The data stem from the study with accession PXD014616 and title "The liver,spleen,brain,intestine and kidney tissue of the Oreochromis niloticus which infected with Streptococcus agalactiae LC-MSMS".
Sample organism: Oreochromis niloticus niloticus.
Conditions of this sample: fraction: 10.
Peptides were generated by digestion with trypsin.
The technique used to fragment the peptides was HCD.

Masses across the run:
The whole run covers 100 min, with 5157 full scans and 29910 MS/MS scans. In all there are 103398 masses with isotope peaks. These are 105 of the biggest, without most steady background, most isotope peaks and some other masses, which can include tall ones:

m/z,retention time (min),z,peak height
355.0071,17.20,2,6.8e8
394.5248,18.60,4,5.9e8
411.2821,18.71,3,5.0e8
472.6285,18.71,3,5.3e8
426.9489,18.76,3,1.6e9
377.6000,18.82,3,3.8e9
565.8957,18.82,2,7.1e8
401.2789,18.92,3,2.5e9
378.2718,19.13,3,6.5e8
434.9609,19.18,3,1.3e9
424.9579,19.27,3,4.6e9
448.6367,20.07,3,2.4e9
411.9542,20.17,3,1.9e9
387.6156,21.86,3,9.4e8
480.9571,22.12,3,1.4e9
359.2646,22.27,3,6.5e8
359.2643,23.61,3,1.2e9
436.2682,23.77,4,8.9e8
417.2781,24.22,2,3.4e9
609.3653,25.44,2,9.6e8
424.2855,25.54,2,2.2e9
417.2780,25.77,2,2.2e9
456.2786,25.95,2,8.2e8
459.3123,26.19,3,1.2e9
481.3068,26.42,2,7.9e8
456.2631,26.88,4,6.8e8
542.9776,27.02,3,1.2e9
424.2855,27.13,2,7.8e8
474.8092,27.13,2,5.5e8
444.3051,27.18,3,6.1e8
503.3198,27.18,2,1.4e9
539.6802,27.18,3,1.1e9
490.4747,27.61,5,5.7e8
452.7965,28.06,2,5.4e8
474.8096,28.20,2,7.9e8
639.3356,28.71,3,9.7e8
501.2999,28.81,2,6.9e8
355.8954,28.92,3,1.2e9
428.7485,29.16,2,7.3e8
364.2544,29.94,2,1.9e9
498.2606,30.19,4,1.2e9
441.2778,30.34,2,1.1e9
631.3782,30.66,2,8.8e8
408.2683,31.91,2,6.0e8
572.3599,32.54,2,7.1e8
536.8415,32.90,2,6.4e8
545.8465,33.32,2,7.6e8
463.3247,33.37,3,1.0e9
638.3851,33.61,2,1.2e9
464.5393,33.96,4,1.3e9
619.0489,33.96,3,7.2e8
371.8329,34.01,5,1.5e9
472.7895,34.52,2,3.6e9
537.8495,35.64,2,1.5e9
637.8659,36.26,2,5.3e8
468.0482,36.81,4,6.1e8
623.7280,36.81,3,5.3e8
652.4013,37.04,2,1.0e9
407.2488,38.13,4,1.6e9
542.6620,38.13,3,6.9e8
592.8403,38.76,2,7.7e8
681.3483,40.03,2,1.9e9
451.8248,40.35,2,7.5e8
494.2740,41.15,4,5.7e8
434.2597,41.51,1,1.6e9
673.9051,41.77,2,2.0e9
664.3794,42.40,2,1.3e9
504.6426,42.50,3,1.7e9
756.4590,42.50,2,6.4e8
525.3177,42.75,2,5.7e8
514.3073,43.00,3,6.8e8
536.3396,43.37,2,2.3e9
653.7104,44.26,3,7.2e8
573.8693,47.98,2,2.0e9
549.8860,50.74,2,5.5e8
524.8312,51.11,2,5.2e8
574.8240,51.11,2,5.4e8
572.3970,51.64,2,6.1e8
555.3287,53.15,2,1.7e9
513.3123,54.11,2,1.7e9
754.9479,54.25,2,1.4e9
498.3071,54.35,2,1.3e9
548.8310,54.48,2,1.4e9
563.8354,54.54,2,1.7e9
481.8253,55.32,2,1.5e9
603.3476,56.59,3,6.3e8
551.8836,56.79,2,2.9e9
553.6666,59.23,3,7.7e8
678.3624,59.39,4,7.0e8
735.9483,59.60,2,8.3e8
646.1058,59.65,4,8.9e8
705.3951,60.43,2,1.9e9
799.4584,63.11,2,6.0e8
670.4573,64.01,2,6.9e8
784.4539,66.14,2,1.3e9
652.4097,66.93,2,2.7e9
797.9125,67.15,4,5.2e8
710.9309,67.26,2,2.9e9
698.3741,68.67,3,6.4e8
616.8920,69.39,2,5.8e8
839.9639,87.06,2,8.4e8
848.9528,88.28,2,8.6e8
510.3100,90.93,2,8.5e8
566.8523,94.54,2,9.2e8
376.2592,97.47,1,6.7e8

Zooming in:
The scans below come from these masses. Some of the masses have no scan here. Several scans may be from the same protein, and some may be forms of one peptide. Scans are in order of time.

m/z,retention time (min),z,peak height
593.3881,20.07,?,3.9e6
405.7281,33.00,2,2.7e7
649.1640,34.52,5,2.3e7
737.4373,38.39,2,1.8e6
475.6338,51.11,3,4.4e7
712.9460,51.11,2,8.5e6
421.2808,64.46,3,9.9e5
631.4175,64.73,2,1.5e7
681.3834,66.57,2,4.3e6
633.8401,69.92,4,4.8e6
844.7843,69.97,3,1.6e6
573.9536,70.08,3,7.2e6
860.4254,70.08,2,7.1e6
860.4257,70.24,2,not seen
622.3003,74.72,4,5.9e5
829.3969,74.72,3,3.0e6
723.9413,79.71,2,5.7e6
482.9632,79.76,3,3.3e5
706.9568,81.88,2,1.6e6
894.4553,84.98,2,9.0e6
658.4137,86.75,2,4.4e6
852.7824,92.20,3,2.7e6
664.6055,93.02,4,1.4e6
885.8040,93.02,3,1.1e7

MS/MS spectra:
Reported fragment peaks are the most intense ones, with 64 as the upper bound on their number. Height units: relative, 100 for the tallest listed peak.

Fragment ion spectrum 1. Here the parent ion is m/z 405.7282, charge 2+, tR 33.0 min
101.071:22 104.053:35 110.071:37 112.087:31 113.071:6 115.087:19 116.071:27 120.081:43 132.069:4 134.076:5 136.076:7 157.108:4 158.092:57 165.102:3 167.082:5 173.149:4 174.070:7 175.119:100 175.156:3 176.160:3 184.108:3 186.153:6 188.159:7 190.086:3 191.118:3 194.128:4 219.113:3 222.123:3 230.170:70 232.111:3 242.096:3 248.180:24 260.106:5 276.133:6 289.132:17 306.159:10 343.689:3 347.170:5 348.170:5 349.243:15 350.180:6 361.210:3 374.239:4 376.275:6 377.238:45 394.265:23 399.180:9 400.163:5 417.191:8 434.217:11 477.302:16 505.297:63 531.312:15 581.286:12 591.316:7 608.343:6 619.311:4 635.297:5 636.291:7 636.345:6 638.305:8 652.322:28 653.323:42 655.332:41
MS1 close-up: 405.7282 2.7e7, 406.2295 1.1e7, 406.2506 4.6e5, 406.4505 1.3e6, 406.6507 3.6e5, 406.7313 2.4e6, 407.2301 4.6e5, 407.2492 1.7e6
Ranking: unassigned

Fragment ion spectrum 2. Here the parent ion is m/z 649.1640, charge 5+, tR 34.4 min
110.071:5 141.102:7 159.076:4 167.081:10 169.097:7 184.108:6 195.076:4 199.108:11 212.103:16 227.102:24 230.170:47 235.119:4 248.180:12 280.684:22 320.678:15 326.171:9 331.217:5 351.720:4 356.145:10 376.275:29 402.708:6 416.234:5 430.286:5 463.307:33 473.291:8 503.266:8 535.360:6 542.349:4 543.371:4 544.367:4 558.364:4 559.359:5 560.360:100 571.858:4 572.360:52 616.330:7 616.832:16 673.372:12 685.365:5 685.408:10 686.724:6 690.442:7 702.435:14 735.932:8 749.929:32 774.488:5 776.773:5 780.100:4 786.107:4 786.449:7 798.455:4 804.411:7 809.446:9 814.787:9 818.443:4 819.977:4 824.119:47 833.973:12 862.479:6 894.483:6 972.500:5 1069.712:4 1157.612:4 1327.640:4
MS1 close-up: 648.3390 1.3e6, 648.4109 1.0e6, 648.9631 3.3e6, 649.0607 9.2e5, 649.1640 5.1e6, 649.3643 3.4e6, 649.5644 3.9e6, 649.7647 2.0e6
Ranking:
1) [TMT6plex]-GESLGIK[TMT6plex]PEEPAPHRPTTNPNPSK[TMT6plex] via the M+1 peak (prob. 85%)
2) [TMT6plex]-GESLGIK[TMT6plex]PEEPAPHRPTTNPN[Deamidated]PSK[TMT6plex] (prob. 10%)
Protein: Cysteine and glycine-rich protein 1 (CSRP1, I3K300)
Identified fragments, assuming the first:
376.275 y1
463.307 y2
560.360 y3
280.684 y3++
416.234 b2
503.266 b3
673.372 b5
786.449 b6
572.360 b7++
685.408 b9++
749.929 b10++
798.455 b11++
833.973 b12++
786.107 b18+++
824.119 b19+++
894.483 b21+++
542.349 y3-H2O
141.102 PA-CO internal
169.097 PA internal
184.108 NP-CO internal
199.108 PT internal
212.103 NP internal
227.102 PE internal
235.119 PH internal
356.145 PEE internal
110.071 H immonium
230.170 intact tag

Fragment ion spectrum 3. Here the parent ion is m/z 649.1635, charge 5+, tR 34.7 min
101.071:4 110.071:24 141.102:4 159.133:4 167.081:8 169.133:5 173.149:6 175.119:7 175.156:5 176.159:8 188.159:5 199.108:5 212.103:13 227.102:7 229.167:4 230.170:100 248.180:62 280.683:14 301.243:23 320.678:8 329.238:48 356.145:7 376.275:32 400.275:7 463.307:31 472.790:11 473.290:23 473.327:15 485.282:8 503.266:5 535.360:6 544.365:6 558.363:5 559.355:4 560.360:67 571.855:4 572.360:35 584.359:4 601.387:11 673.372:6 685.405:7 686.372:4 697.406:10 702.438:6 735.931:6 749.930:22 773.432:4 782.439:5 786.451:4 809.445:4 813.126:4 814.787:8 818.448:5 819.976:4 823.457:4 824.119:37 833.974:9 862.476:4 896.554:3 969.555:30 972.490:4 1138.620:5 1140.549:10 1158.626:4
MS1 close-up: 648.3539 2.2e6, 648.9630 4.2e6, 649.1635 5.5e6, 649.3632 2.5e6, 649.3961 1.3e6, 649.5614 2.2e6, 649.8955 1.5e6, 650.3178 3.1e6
Ranking:
1) [TMT6plex]-GESLGIK[TMT6plex]PEEPAPHRPTTNPNPSK[TMT6plex] via the M+1 peak (prob. 95%)
Protein: Cysteine and glycine-rich protein 1 (CSRP1, I3K300)
Identified fragments:
376.275 y1
463.307 y2
560.360 y3
280.683 y3++
823.457 y13++
503.266 b3
673.372 b5
786.451 b6
572.360 b7++
685.405 b9++
749.930 b10++
833.974 b12++
824.119 b19+++
356.145 PEE internal
584.359 K[TMT6plex]PE internal
110.071 H immonium
230.170 intact tag

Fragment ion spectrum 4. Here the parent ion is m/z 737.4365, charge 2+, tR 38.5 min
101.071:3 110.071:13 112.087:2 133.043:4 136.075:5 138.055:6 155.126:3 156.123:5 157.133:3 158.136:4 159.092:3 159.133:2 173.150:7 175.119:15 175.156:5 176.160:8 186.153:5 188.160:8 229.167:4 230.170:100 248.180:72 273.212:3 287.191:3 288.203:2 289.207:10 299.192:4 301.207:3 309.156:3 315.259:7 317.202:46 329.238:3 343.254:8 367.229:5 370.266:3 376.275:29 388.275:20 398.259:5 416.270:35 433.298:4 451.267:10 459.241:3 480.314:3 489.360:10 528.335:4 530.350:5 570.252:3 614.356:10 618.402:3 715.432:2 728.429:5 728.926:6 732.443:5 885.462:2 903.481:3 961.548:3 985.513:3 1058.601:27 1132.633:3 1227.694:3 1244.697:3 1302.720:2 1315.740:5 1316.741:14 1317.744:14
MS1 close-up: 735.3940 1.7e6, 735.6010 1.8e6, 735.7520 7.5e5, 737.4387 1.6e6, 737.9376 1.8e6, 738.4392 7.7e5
Ranking:
1) [TMT6plex]-SVPTQNELK[TMT6plex] (prob. 99%)
Protein: Trafficking protein particle complex subunit 2-like protein (TRAPPC2L, A0A669DZ56)
Identified fragments:
376.275 y1
489.360 y2
618.402 y3
732.443 y4
961.548 y6
1058.601 y7
317.202 b1
416.270 b2
985.513 b7
398.259 b2-H2O
289.207 a1
388.275 a2
728.429 prec-H2O++
728.926 prec-NH3++
570.252 PTQNE internal
101.071 Q immonium
230.170 intact tag

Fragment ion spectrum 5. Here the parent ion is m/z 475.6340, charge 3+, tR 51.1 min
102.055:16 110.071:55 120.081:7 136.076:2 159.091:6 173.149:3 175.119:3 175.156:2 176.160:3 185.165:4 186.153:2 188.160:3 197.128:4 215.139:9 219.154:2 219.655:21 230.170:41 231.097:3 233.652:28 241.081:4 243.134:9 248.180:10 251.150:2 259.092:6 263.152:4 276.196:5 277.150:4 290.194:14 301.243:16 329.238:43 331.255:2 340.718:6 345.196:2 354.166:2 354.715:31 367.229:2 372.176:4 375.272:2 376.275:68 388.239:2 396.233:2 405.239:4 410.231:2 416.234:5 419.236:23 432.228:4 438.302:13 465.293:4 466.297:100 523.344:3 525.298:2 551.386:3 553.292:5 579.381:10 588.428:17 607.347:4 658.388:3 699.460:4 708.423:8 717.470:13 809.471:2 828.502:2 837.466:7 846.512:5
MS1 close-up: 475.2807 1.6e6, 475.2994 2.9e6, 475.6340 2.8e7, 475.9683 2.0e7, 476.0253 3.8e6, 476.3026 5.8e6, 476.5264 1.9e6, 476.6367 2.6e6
Ranking:
1) [TMT6plex]-VHLEELVK[TMT6plex] (prob. 99%)
Protein: Xaa-Pro dipeptidase (PEPD, I3J430)
Identified fragments:
376.275 y1
588.428 y3
717.470 y4
846.512 y5
329.238 b1
466.297 b2
233.652 b2++
579.381 b3
290.194 b3++
708.423 b4
354.715 b4++
837.466 b5
419.236 b5++
699.460 y4-H2O
828.502 y5-H2O
410.231 b5-H2O++
301.243 a1
438.302 a2
551.386 a3
809.471 a5
215.139 LE-CO internal
231.097 EE-CO internal
241.081 EE-H2O internal
243.134 LE internal
251.150 HL internal
259.092 EE internal
354.166 LEE-H2O internal
372.176 LEE internal
102.055 E immonium
110.071 H immonium
230.170 intact tag

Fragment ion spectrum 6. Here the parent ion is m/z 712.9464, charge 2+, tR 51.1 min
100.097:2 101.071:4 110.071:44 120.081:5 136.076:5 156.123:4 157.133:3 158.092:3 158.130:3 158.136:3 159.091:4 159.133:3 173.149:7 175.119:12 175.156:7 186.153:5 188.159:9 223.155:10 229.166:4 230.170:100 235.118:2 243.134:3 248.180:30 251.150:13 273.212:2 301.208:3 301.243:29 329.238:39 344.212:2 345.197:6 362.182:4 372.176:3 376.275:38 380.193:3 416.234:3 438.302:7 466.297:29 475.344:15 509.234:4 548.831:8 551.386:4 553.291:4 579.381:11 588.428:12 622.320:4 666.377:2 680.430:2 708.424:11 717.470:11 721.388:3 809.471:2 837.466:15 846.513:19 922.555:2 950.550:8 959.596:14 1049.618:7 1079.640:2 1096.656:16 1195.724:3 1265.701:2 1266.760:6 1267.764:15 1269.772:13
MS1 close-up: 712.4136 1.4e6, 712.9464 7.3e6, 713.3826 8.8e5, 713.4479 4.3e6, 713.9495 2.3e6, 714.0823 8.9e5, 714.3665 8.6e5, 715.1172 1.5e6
The same neutral mass as scan 5, in a different charge state and at about the same time. Shared peaks include scan 5's b2, b3, b4, b5, y1, y3, y4 and y5.
Ranking:
1) [TMT6plex]-VHLEELVK[TMT6plex] (prob. 99%)
Protein: Xaa-Pro dipeptidase (PEPD, I3J430)
Identified fragments:
376.275 y1
475.344 y2
588.428 y3
717.470 y4
846.513 y5
959.596 y6
1096.656 y7
548.831 y7++
329.238 b1
466.297 b2
579.381 b3
708.424 b4
837.466 b5
950.550 b6
1049.618 b7
301.243 a1
438.302 a2
551.386 a3
680.430 a4
809.471 a5
922.555 a6
223.155 HL-CO internal
243.134 LE internal
251.150 HL internal
362.182 HLE-H2O internal
372.176 LEE internal
380.193 HLE internal
509.234 HLEE internal
110.071 H immonium
230.170 intact tag

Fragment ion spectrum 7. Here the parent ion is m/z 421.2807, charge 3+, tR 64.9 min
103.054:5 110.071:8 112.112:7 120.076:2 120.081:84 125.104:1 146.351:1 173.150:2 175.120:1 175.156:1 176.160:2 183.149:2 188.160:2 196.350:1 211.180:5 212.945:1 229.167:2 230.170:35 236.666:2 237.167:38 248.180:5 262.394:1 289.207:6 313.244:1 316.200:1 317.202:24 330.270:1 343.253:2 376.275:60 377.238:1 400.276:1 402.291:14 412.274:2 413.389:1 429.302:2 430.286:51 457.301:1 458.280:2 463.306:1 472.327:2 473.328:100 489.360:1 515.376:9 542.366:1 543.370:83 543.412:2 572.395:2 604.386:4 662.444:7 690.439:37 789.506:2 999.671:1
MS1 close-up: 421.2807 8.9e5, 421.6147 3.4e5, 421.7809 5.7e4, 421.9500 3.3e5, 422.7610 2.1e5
Ranking:
1) [TMT6plex]-SILFVPK[TMT6plex] (prob. 99%)
Protein: Xaa-Pro dipeptidase (PEPD, I3J430)
Identified fragments:
376.275 y1
473.328 y2
237.167 y2++
572.395 y3
317.202 b1
430.286 b2
543.370 b3
690.439 b4
789.506 b5
412.274 b2-H2O
289.207 a1
402.291 a2
515.376 a3
662.444 a4
120.081 F immonium
230.170 intact tag

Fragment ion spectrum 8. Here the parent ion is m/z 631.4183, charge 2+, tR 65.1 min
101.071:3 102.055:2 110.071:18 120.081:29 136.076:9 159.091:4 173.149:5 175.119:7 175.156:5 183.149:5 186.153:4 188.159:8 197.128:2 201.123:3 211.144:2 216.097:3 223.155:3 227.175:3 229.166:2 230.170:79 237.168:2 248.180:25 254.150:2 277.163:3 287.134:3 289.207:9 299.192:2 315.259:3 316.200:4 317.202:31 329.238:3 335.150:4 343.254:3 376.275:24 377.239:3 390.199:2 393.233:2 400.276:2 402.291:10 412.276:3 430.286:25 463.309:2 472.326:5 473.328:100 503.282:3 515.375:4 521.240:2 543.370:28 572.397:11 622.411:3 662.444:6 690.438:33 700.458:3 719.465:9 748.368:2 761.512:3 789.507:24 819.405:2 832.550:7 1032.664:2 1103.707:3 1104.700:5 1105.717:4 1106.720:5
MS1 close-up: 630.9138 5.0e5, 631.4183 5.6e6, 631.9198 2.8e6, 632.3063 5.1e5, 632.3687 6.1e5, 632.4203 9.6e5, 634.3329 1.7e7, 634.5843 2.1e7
Same neutral mass as scan 7, in a different charge state and at about the same time. Shared peaks include that scan's b1, b2, b3, b4, b5, y1, y2 and y3.
Ranking:
1) [TMT6plex]-SILFVPK[TMT6plex] (prob. 99%)
Protein: Xaa-Pro dipeptidase (PEPD, I3J430)
Identified fragments:
376.275 y1
473.328 y2
572.397 y3
719.465 y4
832.550 y5
317.202 b1
430.286 b2
543.370 b3
690.438 b4
789.507 b5
412.276 b2-H2O
289.207 a1
402.291 a2
515.375 a3
662.444 a4
761.512 a5
622.411 prec-H2O++
197.128 VP internal
227.175 IL internal
120.081 F immonium
230.170 intact tag

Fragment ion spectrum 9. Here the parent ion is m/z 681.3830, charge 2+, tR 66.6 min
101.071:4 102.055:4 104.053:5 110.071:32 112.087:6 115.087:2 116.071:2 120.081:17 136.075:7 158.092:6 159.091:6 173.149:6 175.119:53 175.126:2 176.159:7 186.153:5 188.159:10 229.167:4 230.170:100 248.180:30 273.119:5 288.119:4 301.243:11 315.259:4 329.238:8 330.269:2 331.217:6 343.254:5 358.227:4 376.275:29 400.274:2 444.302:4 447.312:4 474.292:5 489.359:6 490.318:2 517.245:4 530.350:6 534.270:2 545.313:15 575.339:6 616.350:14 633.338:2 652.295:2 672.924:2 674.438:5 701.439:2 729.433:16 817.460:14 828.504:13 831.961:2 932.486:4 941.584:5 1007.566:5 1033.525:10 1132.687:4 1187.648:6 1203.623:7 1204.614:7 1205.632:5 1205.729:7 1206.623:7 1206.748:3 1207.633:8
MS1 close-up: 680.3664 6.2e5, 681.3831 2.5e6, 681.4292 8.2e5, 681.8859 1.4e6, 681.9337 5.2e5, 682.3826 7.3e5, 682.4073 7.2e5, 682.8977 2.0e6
Ranking:
1) [TMT6plex]-VTDAIVLMDR (prob. 99%)
Protein: Uridine 5'-monophosphate synthase (UMPS, I3J9F9)
Identified fragments:
175.119 y1
534.270 y4
633.338 y5
817.460 y7
932.486 y8
1033.525 y9
329.238 b1
545.313 b3
616.350 b4
729.433 b5
828.504 b6
941.584 b7
1187.648 b9
158.092 y1-NH3
273.119 y2-NH3
517.245 y4-NH3
301.243 a1
701.439 a5
288.119 TDA internal
104.053 M immonium
112.087 R-NH3 immonium
230.170 intact tag

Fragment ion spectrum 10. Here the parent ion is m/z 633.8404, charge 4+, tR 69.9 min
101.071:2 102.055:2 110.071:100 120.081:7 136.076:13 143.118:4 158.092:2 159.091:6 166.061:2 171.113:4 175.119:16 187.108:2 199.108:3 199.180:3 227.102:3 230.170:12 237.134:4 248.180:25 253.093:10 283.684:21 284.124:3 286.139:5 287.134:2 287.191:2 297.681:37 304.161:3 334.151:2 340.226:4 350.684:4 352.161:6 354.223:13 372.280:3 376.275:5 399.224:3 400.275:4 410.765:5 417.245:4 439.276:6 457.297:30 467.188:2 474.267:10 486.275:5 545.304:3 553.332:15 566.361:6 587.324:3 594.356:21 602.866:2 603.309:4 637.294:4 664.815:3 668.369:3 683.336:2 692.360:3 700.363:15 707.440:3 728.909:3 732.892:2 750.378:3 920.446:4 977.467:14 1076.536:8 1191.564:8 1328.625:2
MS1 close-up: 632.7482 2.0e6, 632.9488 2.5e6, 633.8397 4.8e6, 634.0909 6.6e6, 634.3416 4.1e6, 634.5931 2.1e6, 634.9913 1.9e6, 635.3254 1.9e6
Ranking:
1) [TMT6plex]-GLGHLLGIDVHDVGGYPEGIER (prob. 99%)
Protein: Xaa-Pro dipeptidase (PEPD, I3J430)
Identified fragments:
175.119 y1
304.161 y2
417.245 y3
474.267 y4
603.309 y5
700.363 y6
350.684 y6++
920.446 y8
977.467 y9
1076.536 y10
1191.564 y11
1328.625 y12
664.815 y12++
287.191 b1
400.275 b2
457.297 b3
594.356 b4
297.681 b4++
707.440 b5
354.223 b5++
410.765 b6++
439.276 b7++
553.332 b9++
602.866 b10++
728.909 b12++
486.275 b12+++
158.092 y1-NH3
287.134 y2-NH3
683.336 y6-NH3
372.280 a2
566.361 a4
143.118 LG-CO internal
171.113 LG internal
199.108 PE-CO internal
227.102 PE internal
237.134 VH internal
253.093 HD internal
284.124 PEG internal
286.139 GID internal
352.161 DVH internal
399.224 LGID internal
467.188 DVHD internal
102.055 E immonium
110.071 H immonium
136.076 Y immonium
230.170 intact tag

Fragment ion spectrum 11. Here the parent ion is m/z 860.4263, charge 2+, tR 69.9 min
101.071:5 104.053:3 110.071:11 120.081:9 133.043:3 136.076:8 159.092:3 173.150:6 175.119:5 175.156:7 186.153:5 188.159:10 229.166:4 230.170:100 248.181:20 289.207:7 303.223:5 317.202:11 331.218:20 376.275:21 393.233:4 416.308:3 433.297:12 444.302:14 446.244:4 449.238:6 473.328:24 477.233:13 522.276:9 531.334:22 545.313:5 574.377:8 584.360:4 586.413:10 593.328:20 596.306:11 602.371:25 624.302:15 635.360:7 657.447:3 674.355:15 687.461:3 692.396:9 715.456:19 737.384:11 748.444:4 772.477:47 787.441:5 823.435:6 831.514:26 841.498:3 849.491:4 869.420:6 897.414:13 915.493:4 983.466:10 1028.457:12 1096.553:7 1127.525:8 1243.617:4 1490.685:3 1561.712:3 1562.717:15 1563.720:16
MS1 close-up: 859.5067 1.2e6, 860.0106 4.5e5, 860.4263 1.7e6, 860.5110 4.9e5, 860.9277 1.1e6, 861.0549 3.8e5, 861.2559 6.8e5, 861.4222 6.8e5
Ranking:
1) [TMT6plex]-SC[Carbamidomethyl]FLC[Carbamidomethyl]MVC[Carbamidomethyl]GK[TMT6plex] (prob. 99%)
Protein: Cysteine and glycine-rich protein 1 (CSRP1, I3K300)
Identified fragments:
376.275 y1
433.297 y2
593.328 y3
692.396 y4
823.435 y5
983.466 y6
1096.553 y7
1243.617 y8
317.202 b1
477.233 b2
624.302 b3
737.384 b4
897.414 b5
1028.457 b6
1127.525 b7
289.207 a1
449.238 a2
596.306 a3
869.420 a5
104.053 M immonium
120.081 F immonium
133.043 C(cam) immonium
230.170 intact tag

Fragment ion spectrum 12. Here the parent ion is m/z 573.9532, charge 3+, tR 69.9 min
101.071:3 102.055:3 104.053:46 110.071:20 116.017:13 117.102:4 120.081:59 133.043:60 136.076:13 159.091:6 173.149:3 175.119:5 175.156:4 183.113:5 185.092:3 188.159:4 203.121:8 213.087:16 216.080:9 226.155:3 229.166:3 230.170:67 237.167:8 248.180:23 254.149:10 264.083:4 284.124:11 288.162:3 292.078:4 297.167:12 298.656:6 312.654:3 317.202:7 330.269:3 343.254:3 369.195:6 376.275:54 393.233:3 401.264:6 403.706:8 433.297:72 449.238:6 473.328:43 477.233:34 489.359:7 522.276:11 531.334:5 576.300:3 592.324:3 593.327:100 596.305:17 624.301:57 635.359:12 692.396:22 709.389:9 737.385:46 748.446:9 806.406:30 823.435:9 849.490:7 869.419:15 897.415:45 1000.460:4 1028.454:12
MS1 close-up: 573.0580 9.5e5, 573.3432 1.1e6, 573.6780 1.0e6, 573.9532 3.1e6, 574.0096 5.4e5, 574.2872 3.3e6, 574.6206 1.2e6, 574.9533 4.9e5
Same neutral mass as scan 11, at another charge and at about the same time. The peaks in common include scan 11's b4, b5, b6, y1, y2, y3, y4 and y5.
Ranking:
1) [TMT6plex]-SC[Carbamidomethyl]FLC[Carbamidomethyl]MVC[Carbamidomethyl]GK[TMT6plex] (prob. 99%)
Protein: Cysteine and glycine-rich protein 1 (CSRP1, I3K300)
Identified fragments:
376.275 y1
433.297 y2
593.327 y3
297.167 y3++
692.396 y4
823.435 y5
317.202 b1
477.233 b2
624.301 b3
737.385 b4
897.415 b5
1028.454 b6
576.300 y3-NH3
806.406 y5-NH3
403.706 y5-NH3++
449.238 a2
596.305 a3
709.389 a4
869.419 a5
1000.460 a6
264.083 C[Carbamidomethyl]M-CO internal
292.078 C[Carbamidomethyl]M internal
104.053 M immonium
120.081 F immonium
133.043 C(cam) immonium
230.170 intact tag

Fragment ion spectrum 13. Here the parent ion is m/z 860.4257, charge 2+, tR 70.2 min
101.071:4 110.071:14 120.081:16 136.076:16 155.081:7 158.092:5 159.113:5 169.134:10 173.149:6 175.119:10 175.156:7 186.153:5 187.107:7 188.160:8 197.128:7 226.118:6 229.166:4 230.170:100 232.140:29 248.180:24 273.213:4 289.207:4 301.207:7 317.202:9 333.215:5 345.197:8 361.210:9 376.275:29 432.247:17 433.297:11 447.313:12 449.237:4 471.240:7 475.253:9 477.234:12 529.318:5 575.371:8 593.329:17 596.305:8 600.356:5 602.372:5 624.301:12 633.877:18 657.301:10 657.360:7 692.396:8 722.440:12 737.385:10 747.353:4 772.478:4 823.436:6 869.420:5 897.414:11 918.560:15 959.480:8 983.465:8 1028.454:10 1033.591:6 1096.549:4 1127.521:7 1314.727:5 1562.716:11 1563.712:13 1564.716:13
The same neutral mass as scan 12, at another charge and at about the same time. Shared peaks include scan 12's b4, b5, b6, y1, y2, y3, y4 and y5.
Ranking:
1) [TMT6plex]-SC[Carbamidomethyl]FLC[Carbamidomethyl]MVC[Carbamidomethyl]GK[TMT6plex] (prob. 99%)
Protein: Cysteine and glycine-rich protein 1 (CSRP1, I3K300)
Identified fragments:
376.275 y1
433.297 y2
593.329 y3
692.396 y4
823.436 y5
983.465 y6
1096.549 y7
317.202 b1
477.234 b2
624.301 b3
737.385 b4
897.414 b5
1028.454 b6
1127.521 b7
289.207 a1
449.237 a2
596.305 a3
869.420 a5
120.081 F immonium
230.170 intact tag

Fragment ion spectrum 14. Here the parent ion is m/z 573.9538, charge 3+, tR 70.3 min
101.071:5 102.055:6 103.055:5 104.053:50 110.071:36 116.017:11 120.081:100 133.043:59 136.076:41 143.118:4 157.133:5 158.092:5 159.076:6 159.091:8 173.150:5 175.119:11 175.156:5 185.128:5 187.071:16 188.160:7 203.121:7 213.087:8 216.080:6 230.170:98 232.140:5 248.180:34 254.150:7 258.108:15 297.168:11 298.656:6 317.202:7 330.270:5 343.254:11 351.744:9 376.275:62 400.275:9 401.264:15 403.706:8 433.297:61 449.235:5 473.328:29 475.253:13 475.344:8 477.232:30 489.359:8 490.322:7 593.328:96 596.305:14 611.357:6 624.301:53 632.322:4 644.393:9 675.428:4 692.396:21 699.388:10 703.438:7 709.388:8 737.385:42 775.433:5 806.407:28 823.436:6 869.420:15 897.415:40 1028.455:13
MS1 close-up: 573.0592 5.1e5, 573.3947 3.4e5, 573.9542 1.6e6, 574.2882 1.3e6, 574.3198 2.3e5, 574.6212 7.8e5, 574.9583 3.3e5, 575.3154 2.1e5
The same neutral mass as scan 11, in a different charge state and at about the same time. Recurring here: scan 11's b4, b5, b6, y1, y2, y3, y4 and y5.
Ranking:
1) [TMT6plex]-SC[Carbamidomethyl]FLC[Carbamidomethyl]MVC[Carbamidomethyl]GK[TMT6plex] (prob. 99%)
Protein: Cysteine and glycine-rich protein 1 (CSRP1, I3K300)
Identified fragments:
376.275 y1
433.297 y2
593.328 y3
297.168 y3++
692.396 y4
823.436 y5
317.202 b1
477.232 b2
624.301 b3
737.385 b4
897.415 b5
1028.455 b6
806.407 y5-NH3
403.706 y5-NH3++
449.235 a2
596.305 a3
709.388 a4
869.420 a5
104.053 M immonium
120.081 F immonium
133.043 C(cam) immonium
230.170 intact tag

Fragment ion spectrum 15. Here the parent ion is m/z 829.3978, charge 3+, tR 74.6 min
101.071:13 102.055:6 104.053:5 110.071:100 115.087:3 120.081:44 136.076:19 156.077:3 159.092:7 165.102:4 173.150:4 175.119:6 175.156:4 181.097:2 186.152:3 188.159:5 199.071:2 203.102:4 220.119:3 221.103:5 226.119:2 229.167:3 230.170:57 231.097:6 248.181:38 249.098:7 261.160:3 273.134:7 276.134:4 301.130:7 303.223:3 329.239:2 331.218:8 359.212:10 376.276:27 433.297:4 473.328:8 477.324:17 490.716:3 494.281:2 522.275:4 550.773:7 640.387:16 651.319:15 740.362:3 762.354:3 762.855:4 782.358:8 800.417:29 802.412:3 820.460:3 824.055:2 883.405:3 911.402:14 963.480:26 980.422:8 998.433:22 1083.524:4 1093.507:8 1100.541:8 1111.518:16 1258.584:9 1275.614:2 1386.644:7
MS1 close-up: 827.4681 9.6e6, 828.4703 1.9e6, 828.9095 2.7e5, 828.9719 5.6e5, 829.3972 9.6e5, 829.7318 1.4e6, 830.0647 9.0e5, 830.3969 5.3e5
Ranking:
1) [TMT6plex]-EYEMESLFQHYC[Carbamidomethyl]YTK[TMT6plex] (prob. 99%)
Protein: Xaa-Pro dipeptidase (PEPD, I3J430)
Identified fragments:
376.276 y1
477.324 y2
640.387 y3
800.417 y4
963.480 y5
1100.541 y6
550.773 y6++
359.212 b1
522.275 b2
651.319 b3
782.358 b4
911.402 b5
998.433 b6
1111.518 b7
1258.584 b8
1386.644 b9
762.354 b10++
980.422 b6-H2O
1093.507 b7-H2O
331.218 a1
494.281 a2
883.405 a5
1083.524 a7
261.160 LF internal
273.134 HY-CO internal
276.134 FQ internal
301.130 HY internal
101.071 Q immonium
102.055 E immonium
104.053 M immonium
110.071 H immonium
120.081 F immonium
136.076 Y immonium
230.170 intact tag
762.855 b10++ isotope

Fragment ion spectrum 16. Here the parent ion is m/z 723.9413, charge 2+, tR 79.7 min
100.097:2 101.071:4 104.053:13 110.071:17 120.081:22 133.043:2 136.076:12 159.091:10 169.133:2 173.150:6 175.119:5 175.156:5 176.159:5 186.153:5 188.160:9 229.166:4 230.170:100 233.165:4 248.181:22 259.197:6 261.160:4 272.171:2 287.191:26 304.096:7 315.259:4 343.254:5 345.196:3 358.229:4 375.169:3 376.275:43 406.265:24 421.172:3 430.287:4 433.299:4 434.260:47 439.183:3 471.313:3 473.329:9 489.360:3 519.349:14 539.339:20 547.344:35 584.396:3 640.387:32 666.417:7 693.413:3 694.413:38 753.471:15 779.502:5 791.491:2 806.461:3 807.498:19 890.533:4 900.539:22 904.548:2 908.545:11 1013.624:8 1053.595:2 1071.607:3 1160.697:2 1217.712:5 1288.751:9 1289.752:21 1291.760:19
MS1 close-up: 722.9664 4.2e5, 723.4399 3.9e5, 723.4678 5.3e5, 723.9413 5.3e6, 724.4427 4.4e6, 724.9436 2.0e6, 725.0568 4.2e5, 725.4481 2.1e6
Ranking:
1) [TMT6plex]-GFIFITYK[TMT6plex] (prob. 99%)
Protein: Heterogeneous nuclear ribonucleoprotein A/B (HNRNPAB, I3K6A0)
Identified fragments:
376.275 y1
539.339 y2
640.387 y3
753.471 y4
900.539 y5
1013.624 y6
1160.697 y7
287.191 b1
434.260 b2
547.344 b3
694.413 b4
807.498 b5
908.545 b6
1071.607 b7
890.533 b6-H2O
1053.595 b7-H2O
259.197 a1
406.265 a2
519.349 a3
666.417 a4
779.502 a5
233.165 FI-CO internal
261.160 FI internal
120.081 F immonium
136.076 Y immonium
230.170 intact tag

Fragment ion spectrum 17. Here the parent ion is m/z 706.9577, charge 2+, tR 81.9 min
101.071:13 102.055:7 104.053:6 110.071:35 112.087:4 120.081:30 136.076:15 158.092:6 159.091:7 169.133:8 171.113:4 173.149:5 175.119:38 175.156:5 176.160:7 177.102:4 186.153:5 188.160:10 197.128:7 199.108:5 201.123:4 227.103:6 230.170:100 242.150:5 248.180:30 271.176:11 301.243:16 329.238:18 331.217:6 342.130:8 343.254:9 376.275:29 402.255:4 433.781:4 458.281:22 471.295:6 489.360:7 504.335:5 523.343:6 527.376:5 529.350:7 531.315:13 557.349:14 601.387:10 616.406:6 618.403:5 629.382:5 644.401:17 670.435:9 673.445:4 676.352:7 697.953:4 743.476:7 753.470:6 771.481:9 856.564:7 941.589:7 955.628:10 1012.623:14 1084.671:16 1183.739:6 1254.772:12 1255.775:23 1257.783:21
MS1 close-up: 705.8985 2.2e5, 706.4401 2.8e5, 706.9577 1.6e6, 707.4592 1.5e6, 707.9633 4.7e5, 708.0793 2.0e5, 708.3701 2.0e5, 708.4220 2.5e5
Ranking:
1) [TMT6plex]-VEVLTLGAIIR (prob. 99%)
Protein: Aldose 1-epimerase (GALM, I3K610)
Identified fragments:
175.119 y1
529.350 y5
743.476 y7
856.564 y8
955.628 y9
1084.671 y10
329.238 b1
458.281 b2
557.349 b3
670.435 b4
771.481 b5
941.589 b7
1012.623 b8
158.092 y1-NH3
271.176 y2-NH3
753.470 b5-H2O
301.243 a1
697.953 prec-H2O++
242.150 LGA internal
102.055 E immonium
112.087 R-NH3 immonium
230.170 intact tag

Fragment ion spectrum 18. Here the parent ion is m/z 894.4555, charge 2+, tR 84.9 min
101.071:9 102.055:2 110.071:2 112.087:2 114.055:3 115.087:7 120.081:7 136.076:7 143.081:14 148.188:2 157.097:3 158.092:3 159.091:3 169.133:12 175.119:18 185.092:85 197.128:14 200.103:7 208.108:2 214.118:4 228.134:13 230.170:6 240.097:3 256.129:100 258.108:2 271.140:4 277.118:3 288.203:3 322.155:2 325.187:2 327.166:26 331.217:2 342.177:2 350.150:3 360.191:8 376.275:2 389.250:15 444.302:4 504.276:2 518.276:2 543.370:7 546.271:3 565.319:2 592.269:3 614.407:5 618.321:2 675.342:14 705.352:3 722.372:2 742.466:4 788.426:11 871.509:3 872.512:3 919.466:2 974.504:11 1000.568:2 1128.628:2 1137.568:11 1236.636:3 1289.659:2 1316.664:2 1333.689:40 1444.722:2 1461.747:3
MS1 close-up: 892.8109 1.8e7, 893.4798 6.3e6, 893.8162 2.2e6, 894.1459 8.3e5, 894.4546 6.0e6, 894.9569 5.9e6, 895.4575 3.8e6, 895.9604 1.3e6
Ranking:
1) [Acetyl]-AAAAQPVYWLGNDTLR (prob. 99%)
Protein: Xaa-Pro dipeptidase (PEPD, I3J430)
Identified fragments:
175.119 y1
288.203 y2
389.250 y3
504.276 y4
618.321 y5
675.342 y6
788.426 y7
974.504 y8
1137.568 y9
1236.636 y10
1333.689 y11
1461.747 y12
114.055 b1
185.092 b2
256.129 b3
327.166 b4
158.092 y1-NH3
1316.664 y11-NH3
1444.722 y12-NH3
722.372 y12-H2O++
157.097 a2
228.134 a3
115.087 AA-CO internal
143.081 AA internal
169.133 PV-CO internal
197.128 PV internal
200.103 AQ internal
214.118 AAA internal
271.140 AAQ internal
322.155 YW-CO internal
325.187 QPV internal
342.177 AAAQ internal
350.150 YW internal
360.191 PVY internal
546.271 PVYW internal
101.071 Q immonium
112.087 R-NH3 immonium
136.076 Y immonium
159.091 W immonium

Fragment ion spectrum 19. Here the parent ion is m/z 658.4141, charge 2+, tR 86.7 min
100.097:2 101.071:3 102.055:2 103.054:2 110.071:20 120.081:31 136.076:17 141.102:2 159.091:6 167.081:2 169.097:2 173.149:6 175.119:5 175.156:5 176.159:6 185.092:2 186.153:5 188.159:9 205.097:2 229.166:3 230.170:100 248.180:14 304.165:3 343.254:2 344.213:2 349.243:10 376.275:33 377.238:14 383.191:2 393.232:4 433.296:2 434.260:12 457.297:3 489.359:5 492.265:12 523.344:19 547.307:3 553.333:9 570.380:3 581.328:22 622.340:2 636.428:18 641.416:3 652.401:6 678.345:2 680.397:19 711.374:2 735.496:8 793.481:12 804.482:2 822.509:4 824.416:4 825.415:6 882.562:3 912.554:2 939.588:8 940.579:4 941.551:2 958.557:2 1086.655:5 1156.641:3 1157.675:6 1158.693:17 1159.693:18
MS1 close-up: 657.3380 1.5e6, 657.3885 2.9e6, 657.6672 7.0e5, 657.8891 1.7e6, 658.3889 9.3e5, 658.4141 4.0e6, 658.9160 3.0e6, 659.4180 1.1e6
Ranking:
1) [TMT6plex]-FGFVLFK[TMT6plex] (prob. 99%)
Protein: Heterogeneous nuclear ribonucleoprotein A/B (HNRNPAB, I3K6A0)
Identified fragments:
376.275 y1
523.344 y2
636.428 y3
735.496 y4
882.562 y5
939.588 y6
377.238 b1
434.260 b2
581.328 b3
680.397 b4
793.481 b5
349.243 a1
553.333 a3
652.401 a4
304.165 GFV internal
120.081 F immonium
230.170 intact tag

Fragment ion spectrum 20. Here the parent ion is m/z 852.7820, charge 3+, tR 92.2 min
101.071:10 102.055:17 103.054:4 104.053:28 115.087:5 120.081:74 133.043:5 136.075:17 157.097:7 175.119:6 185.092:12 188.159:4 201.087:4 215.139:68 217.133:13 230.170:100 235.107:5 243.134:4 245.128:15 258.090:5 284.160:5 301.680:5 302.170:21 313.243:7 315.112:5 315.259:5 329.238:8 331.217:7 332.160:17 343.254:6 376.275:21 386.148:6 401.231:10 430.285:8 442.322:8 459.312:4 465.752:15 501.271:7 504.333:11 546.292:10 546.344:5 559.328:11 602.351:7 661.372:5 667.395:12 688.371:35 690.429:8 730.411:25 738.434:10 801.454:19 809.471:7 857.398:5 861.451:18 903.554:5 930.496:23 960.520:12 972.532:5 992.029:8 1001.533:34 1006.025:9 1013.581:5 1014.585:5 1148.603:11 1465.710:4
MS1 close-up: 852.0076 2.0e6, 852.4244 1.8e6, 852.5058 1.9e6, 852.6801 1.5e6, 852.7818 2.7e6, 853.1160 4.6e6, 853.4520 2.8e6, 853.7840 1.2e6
Ranking:
1) [TMT6plex]-TVEEIEAFMADSTK[TMT6plex]PFSPV (prob. 99%)
Protein: Xaa-Pro dipeptidase (PEPD, I3J430)
Identified fragments:
215.139 y2
302.170 y3
546.292 y5
903.554 y6
331.217 b1
430.285 b2
559.328 b3
688.371 b4
801.454 b5
930.496 b6
1001.533 b7
1148.603 b8
1465.710 b11
1006.025 b14++
284.160 y3-H2O
157.097 SP-CO internal
185.092 SP internal
201.087 EA internal
217.133 PF-CO internal
235.107 FS internal
243.134 EI internal
245.128 PF internal
332.160 PFS internal
459.312 TK[TMT6plex] internal
546.344 STK[TMT6plex] internal
661.372 DSTK[TMT6plex] internal
102.055 E immonium
104.053 M immonium
120.081 F immonium
230.170 intact tag

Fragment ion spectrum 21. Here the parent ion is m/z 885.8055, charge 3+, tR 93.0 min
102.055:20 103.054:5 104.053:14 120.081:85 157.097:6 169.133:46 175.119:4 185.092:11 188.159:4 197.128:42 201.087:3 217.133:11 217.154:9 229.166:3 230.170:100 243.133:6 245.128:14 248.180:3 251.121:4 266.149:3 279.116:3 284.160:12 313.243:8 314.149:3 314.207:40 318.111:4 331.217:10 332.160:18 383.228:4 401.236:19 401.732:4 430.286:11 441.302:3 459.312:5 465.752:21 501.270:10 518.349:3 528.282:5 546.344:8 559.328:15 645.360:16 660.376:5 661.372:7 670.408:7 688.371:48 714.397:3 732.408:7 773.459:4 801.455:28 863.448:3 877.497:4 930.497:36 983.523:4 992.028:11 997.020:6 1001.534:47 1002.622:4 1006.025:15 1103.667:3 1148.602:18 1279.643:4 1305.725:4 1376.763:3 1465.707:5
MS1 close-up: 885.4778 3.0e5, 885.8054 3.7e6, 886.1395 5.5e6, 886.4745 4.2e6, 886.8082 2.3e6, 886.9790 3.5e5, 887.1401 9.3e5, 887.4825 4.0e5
Compared with scan 20, the neutral mass is about 99.07 Da heavier. Shared peaks include that scan's b3, b4, b5, b6, b7, b8, b11 and b14++. Shifted by that mass: scan 20's y2 to 314.207 (y3 here), y3 to 401.236 (y4 here), y5 to 645.360 (y6 here), y6 to 1002.622 (y7 here).
Ranking:
1) [TMT6plex]-TVEEIEAFMADSTK[TMT6plex]PFSPVV (prob. 99%)
Protein: Xaa-Pro dipeptidase (PEPD, I3J430)
Identified fragments:
217.154 y2
314.207 y3
401.236 y4
645.360 y6
1002.622 y7
1103.667 y8
1305.725 y10
1376.763 y11
331.217 b1
430.286 b2
559.328 b3
688.371 b4
801.455 b5
930.497 b6
1001.534 b7
1148.602 b8
1279.643 b9
1465.707 b11
1006.025 b14++
383.228 y4-H2O
983.523 b7-H2O
997.020 b14-H2O++
660.376 a4
773.459 a5
157.097 SP-CO internal
169.133 PV-CO internal
185.092 SP internal
197.128 PV internal
201.087 EA internal
217.133 PF-CO internal
243.133 EI internal
245.128 PF internal
251.121 FM-CO internal
266.149 SPV-H2O internal
279.116 FM internal
284.160 SPV internal
314.149 PFS-H2O internal
318.111 MAD internal
332.160 PFS internal
441.302 TK[TMT6plex]-H2O internal
459.312 TK[TMT6plex] internal
528.282 PFSPV internal
546.344 STK[TMT6plex] internal
661.372 DSTK[TMT6plex] internal
102.055 E immonium
104.053 M immonium
120.081 F immonium
230.170 intact tag

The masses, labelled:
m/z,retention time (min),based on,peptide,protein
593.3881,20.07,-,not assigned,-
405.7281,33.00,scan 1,not assigned,-
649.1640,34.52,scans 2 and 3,[TMT6plex]-GESLGIK[TMT6plex]PEEPAPHRPTTNPNPSK[TMT6plex] via the M+1 peak,CSRP1
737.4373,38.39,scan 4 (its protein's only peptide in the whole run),[TMT6plex]-SVPTQNELK[TMT6plex],TRAPPC2L (rests on one peptide)
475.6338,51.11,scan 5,[TMT6plex]-VHLEELVK[TMT6plex],PEPD
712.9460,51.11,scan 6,[TMT6plex]-VHLEELVK[TMT6plex],PEPD
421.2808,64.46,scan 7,[TMT6plex]-SILFVPK[TMT6plex],PEPD
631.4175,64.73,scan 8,[TMT6plex]-SILFVPK[TMT6plex],PEPD
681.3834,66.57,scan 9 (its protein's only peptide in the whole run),[TMT6plex]-VTDAIVLMDR,UMPS (rests on one peptide)
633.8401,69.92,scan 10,[TMT6plex]-GLGHLLGIDVHDVGGYPEGIER,PEPD
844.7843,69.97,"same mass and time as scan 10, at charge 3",[TMT6plex]-GLGHLLGIDVHDVGGYPEGIER,PEPD
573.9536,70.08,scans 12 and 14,[TMT6plex]-SC[Carbamidomethyl]FLC[Carbamidomethyl]MVC[Carbamidomethyl]GK[TMT6plex],CSRP1
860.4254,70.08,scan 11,[TMT6plex]-SC[Carbamidomethyl]FLC[Carbamidomethyl]MVC[Carbamidomethyl]GK[TMT6plex],CSRP1
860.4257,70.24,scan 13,[TMT6plex]-SC[Carbamidomethyl]FLC[Carbamidomethyl]MVC[Carbamidomethyl]GK[TMT6plex],CSRP1
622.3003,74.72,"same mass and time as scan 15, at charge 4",[TMT6plex]-EYEMESLFQHYC[Carbamidomethyl]YTK[TMT6plex],PEPD
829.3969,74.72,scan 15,[TMT6plex]-EYEMESLFQHYC[Carbamidomethyl]YTK[TMT6plex],PEPD
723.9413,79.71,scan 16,[TMT6plex]-GFIFITYK[TMT6plex],HNRNPAB
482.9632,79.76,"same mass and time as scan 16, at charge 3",[TMT6plex]-GFIFITYK[TMT6plex],HNRNPAB
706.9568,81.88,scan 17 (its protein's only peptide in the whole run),[TMT6plex]-VEVLTLGAIIR,GALM (rests on one peptide)
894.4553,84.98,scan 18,[Acetyl]-AAAAQPVYWLGNDTLR,PEPD
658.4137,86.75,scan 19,[TMT6plex]-FGFVLFK[TMT6plex],HNRNPAB
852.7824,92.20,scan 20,[TMT6plex]-TVEEIEAFMADSTK[TMT6plex]PFSPV,PEPD
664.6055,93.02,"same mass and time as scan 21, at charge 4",[TMT6plex]-TVEEIEAFMADSTK[TMT6plex]PFSPVV,PEPD
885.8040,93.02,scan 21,[TMT6plex]-TVEEIEAFMADSTK[TMT6plex]PFSPVV,PEPD

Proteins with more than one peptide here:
- Scans 2, 3, 11, 12, 13 and 14: 2 peptides of Cysteine and glycine-rich protein 1 (CSRP1, I3K300). These scans cover residues 32-41 and 84-107 of its 193 residues.
- Scans 5, 6, 7, 8, 10, 15, 18, 20 and 21: 7 peptides of Xaa-Pro dipeptidase (PEPD, I3J430). These scans cover residues 2-17, 93-99, 219-233, 336-343, 367-388 and 471-490 of its 490 residues.
- Scans 16 and 19: 2 peptides of Heterogeneous nuclear ribonucleoprotein A/B (HNRNPAB, I3K6A0). These scans cover residues 99-105 and 182-189 of its 315 residues.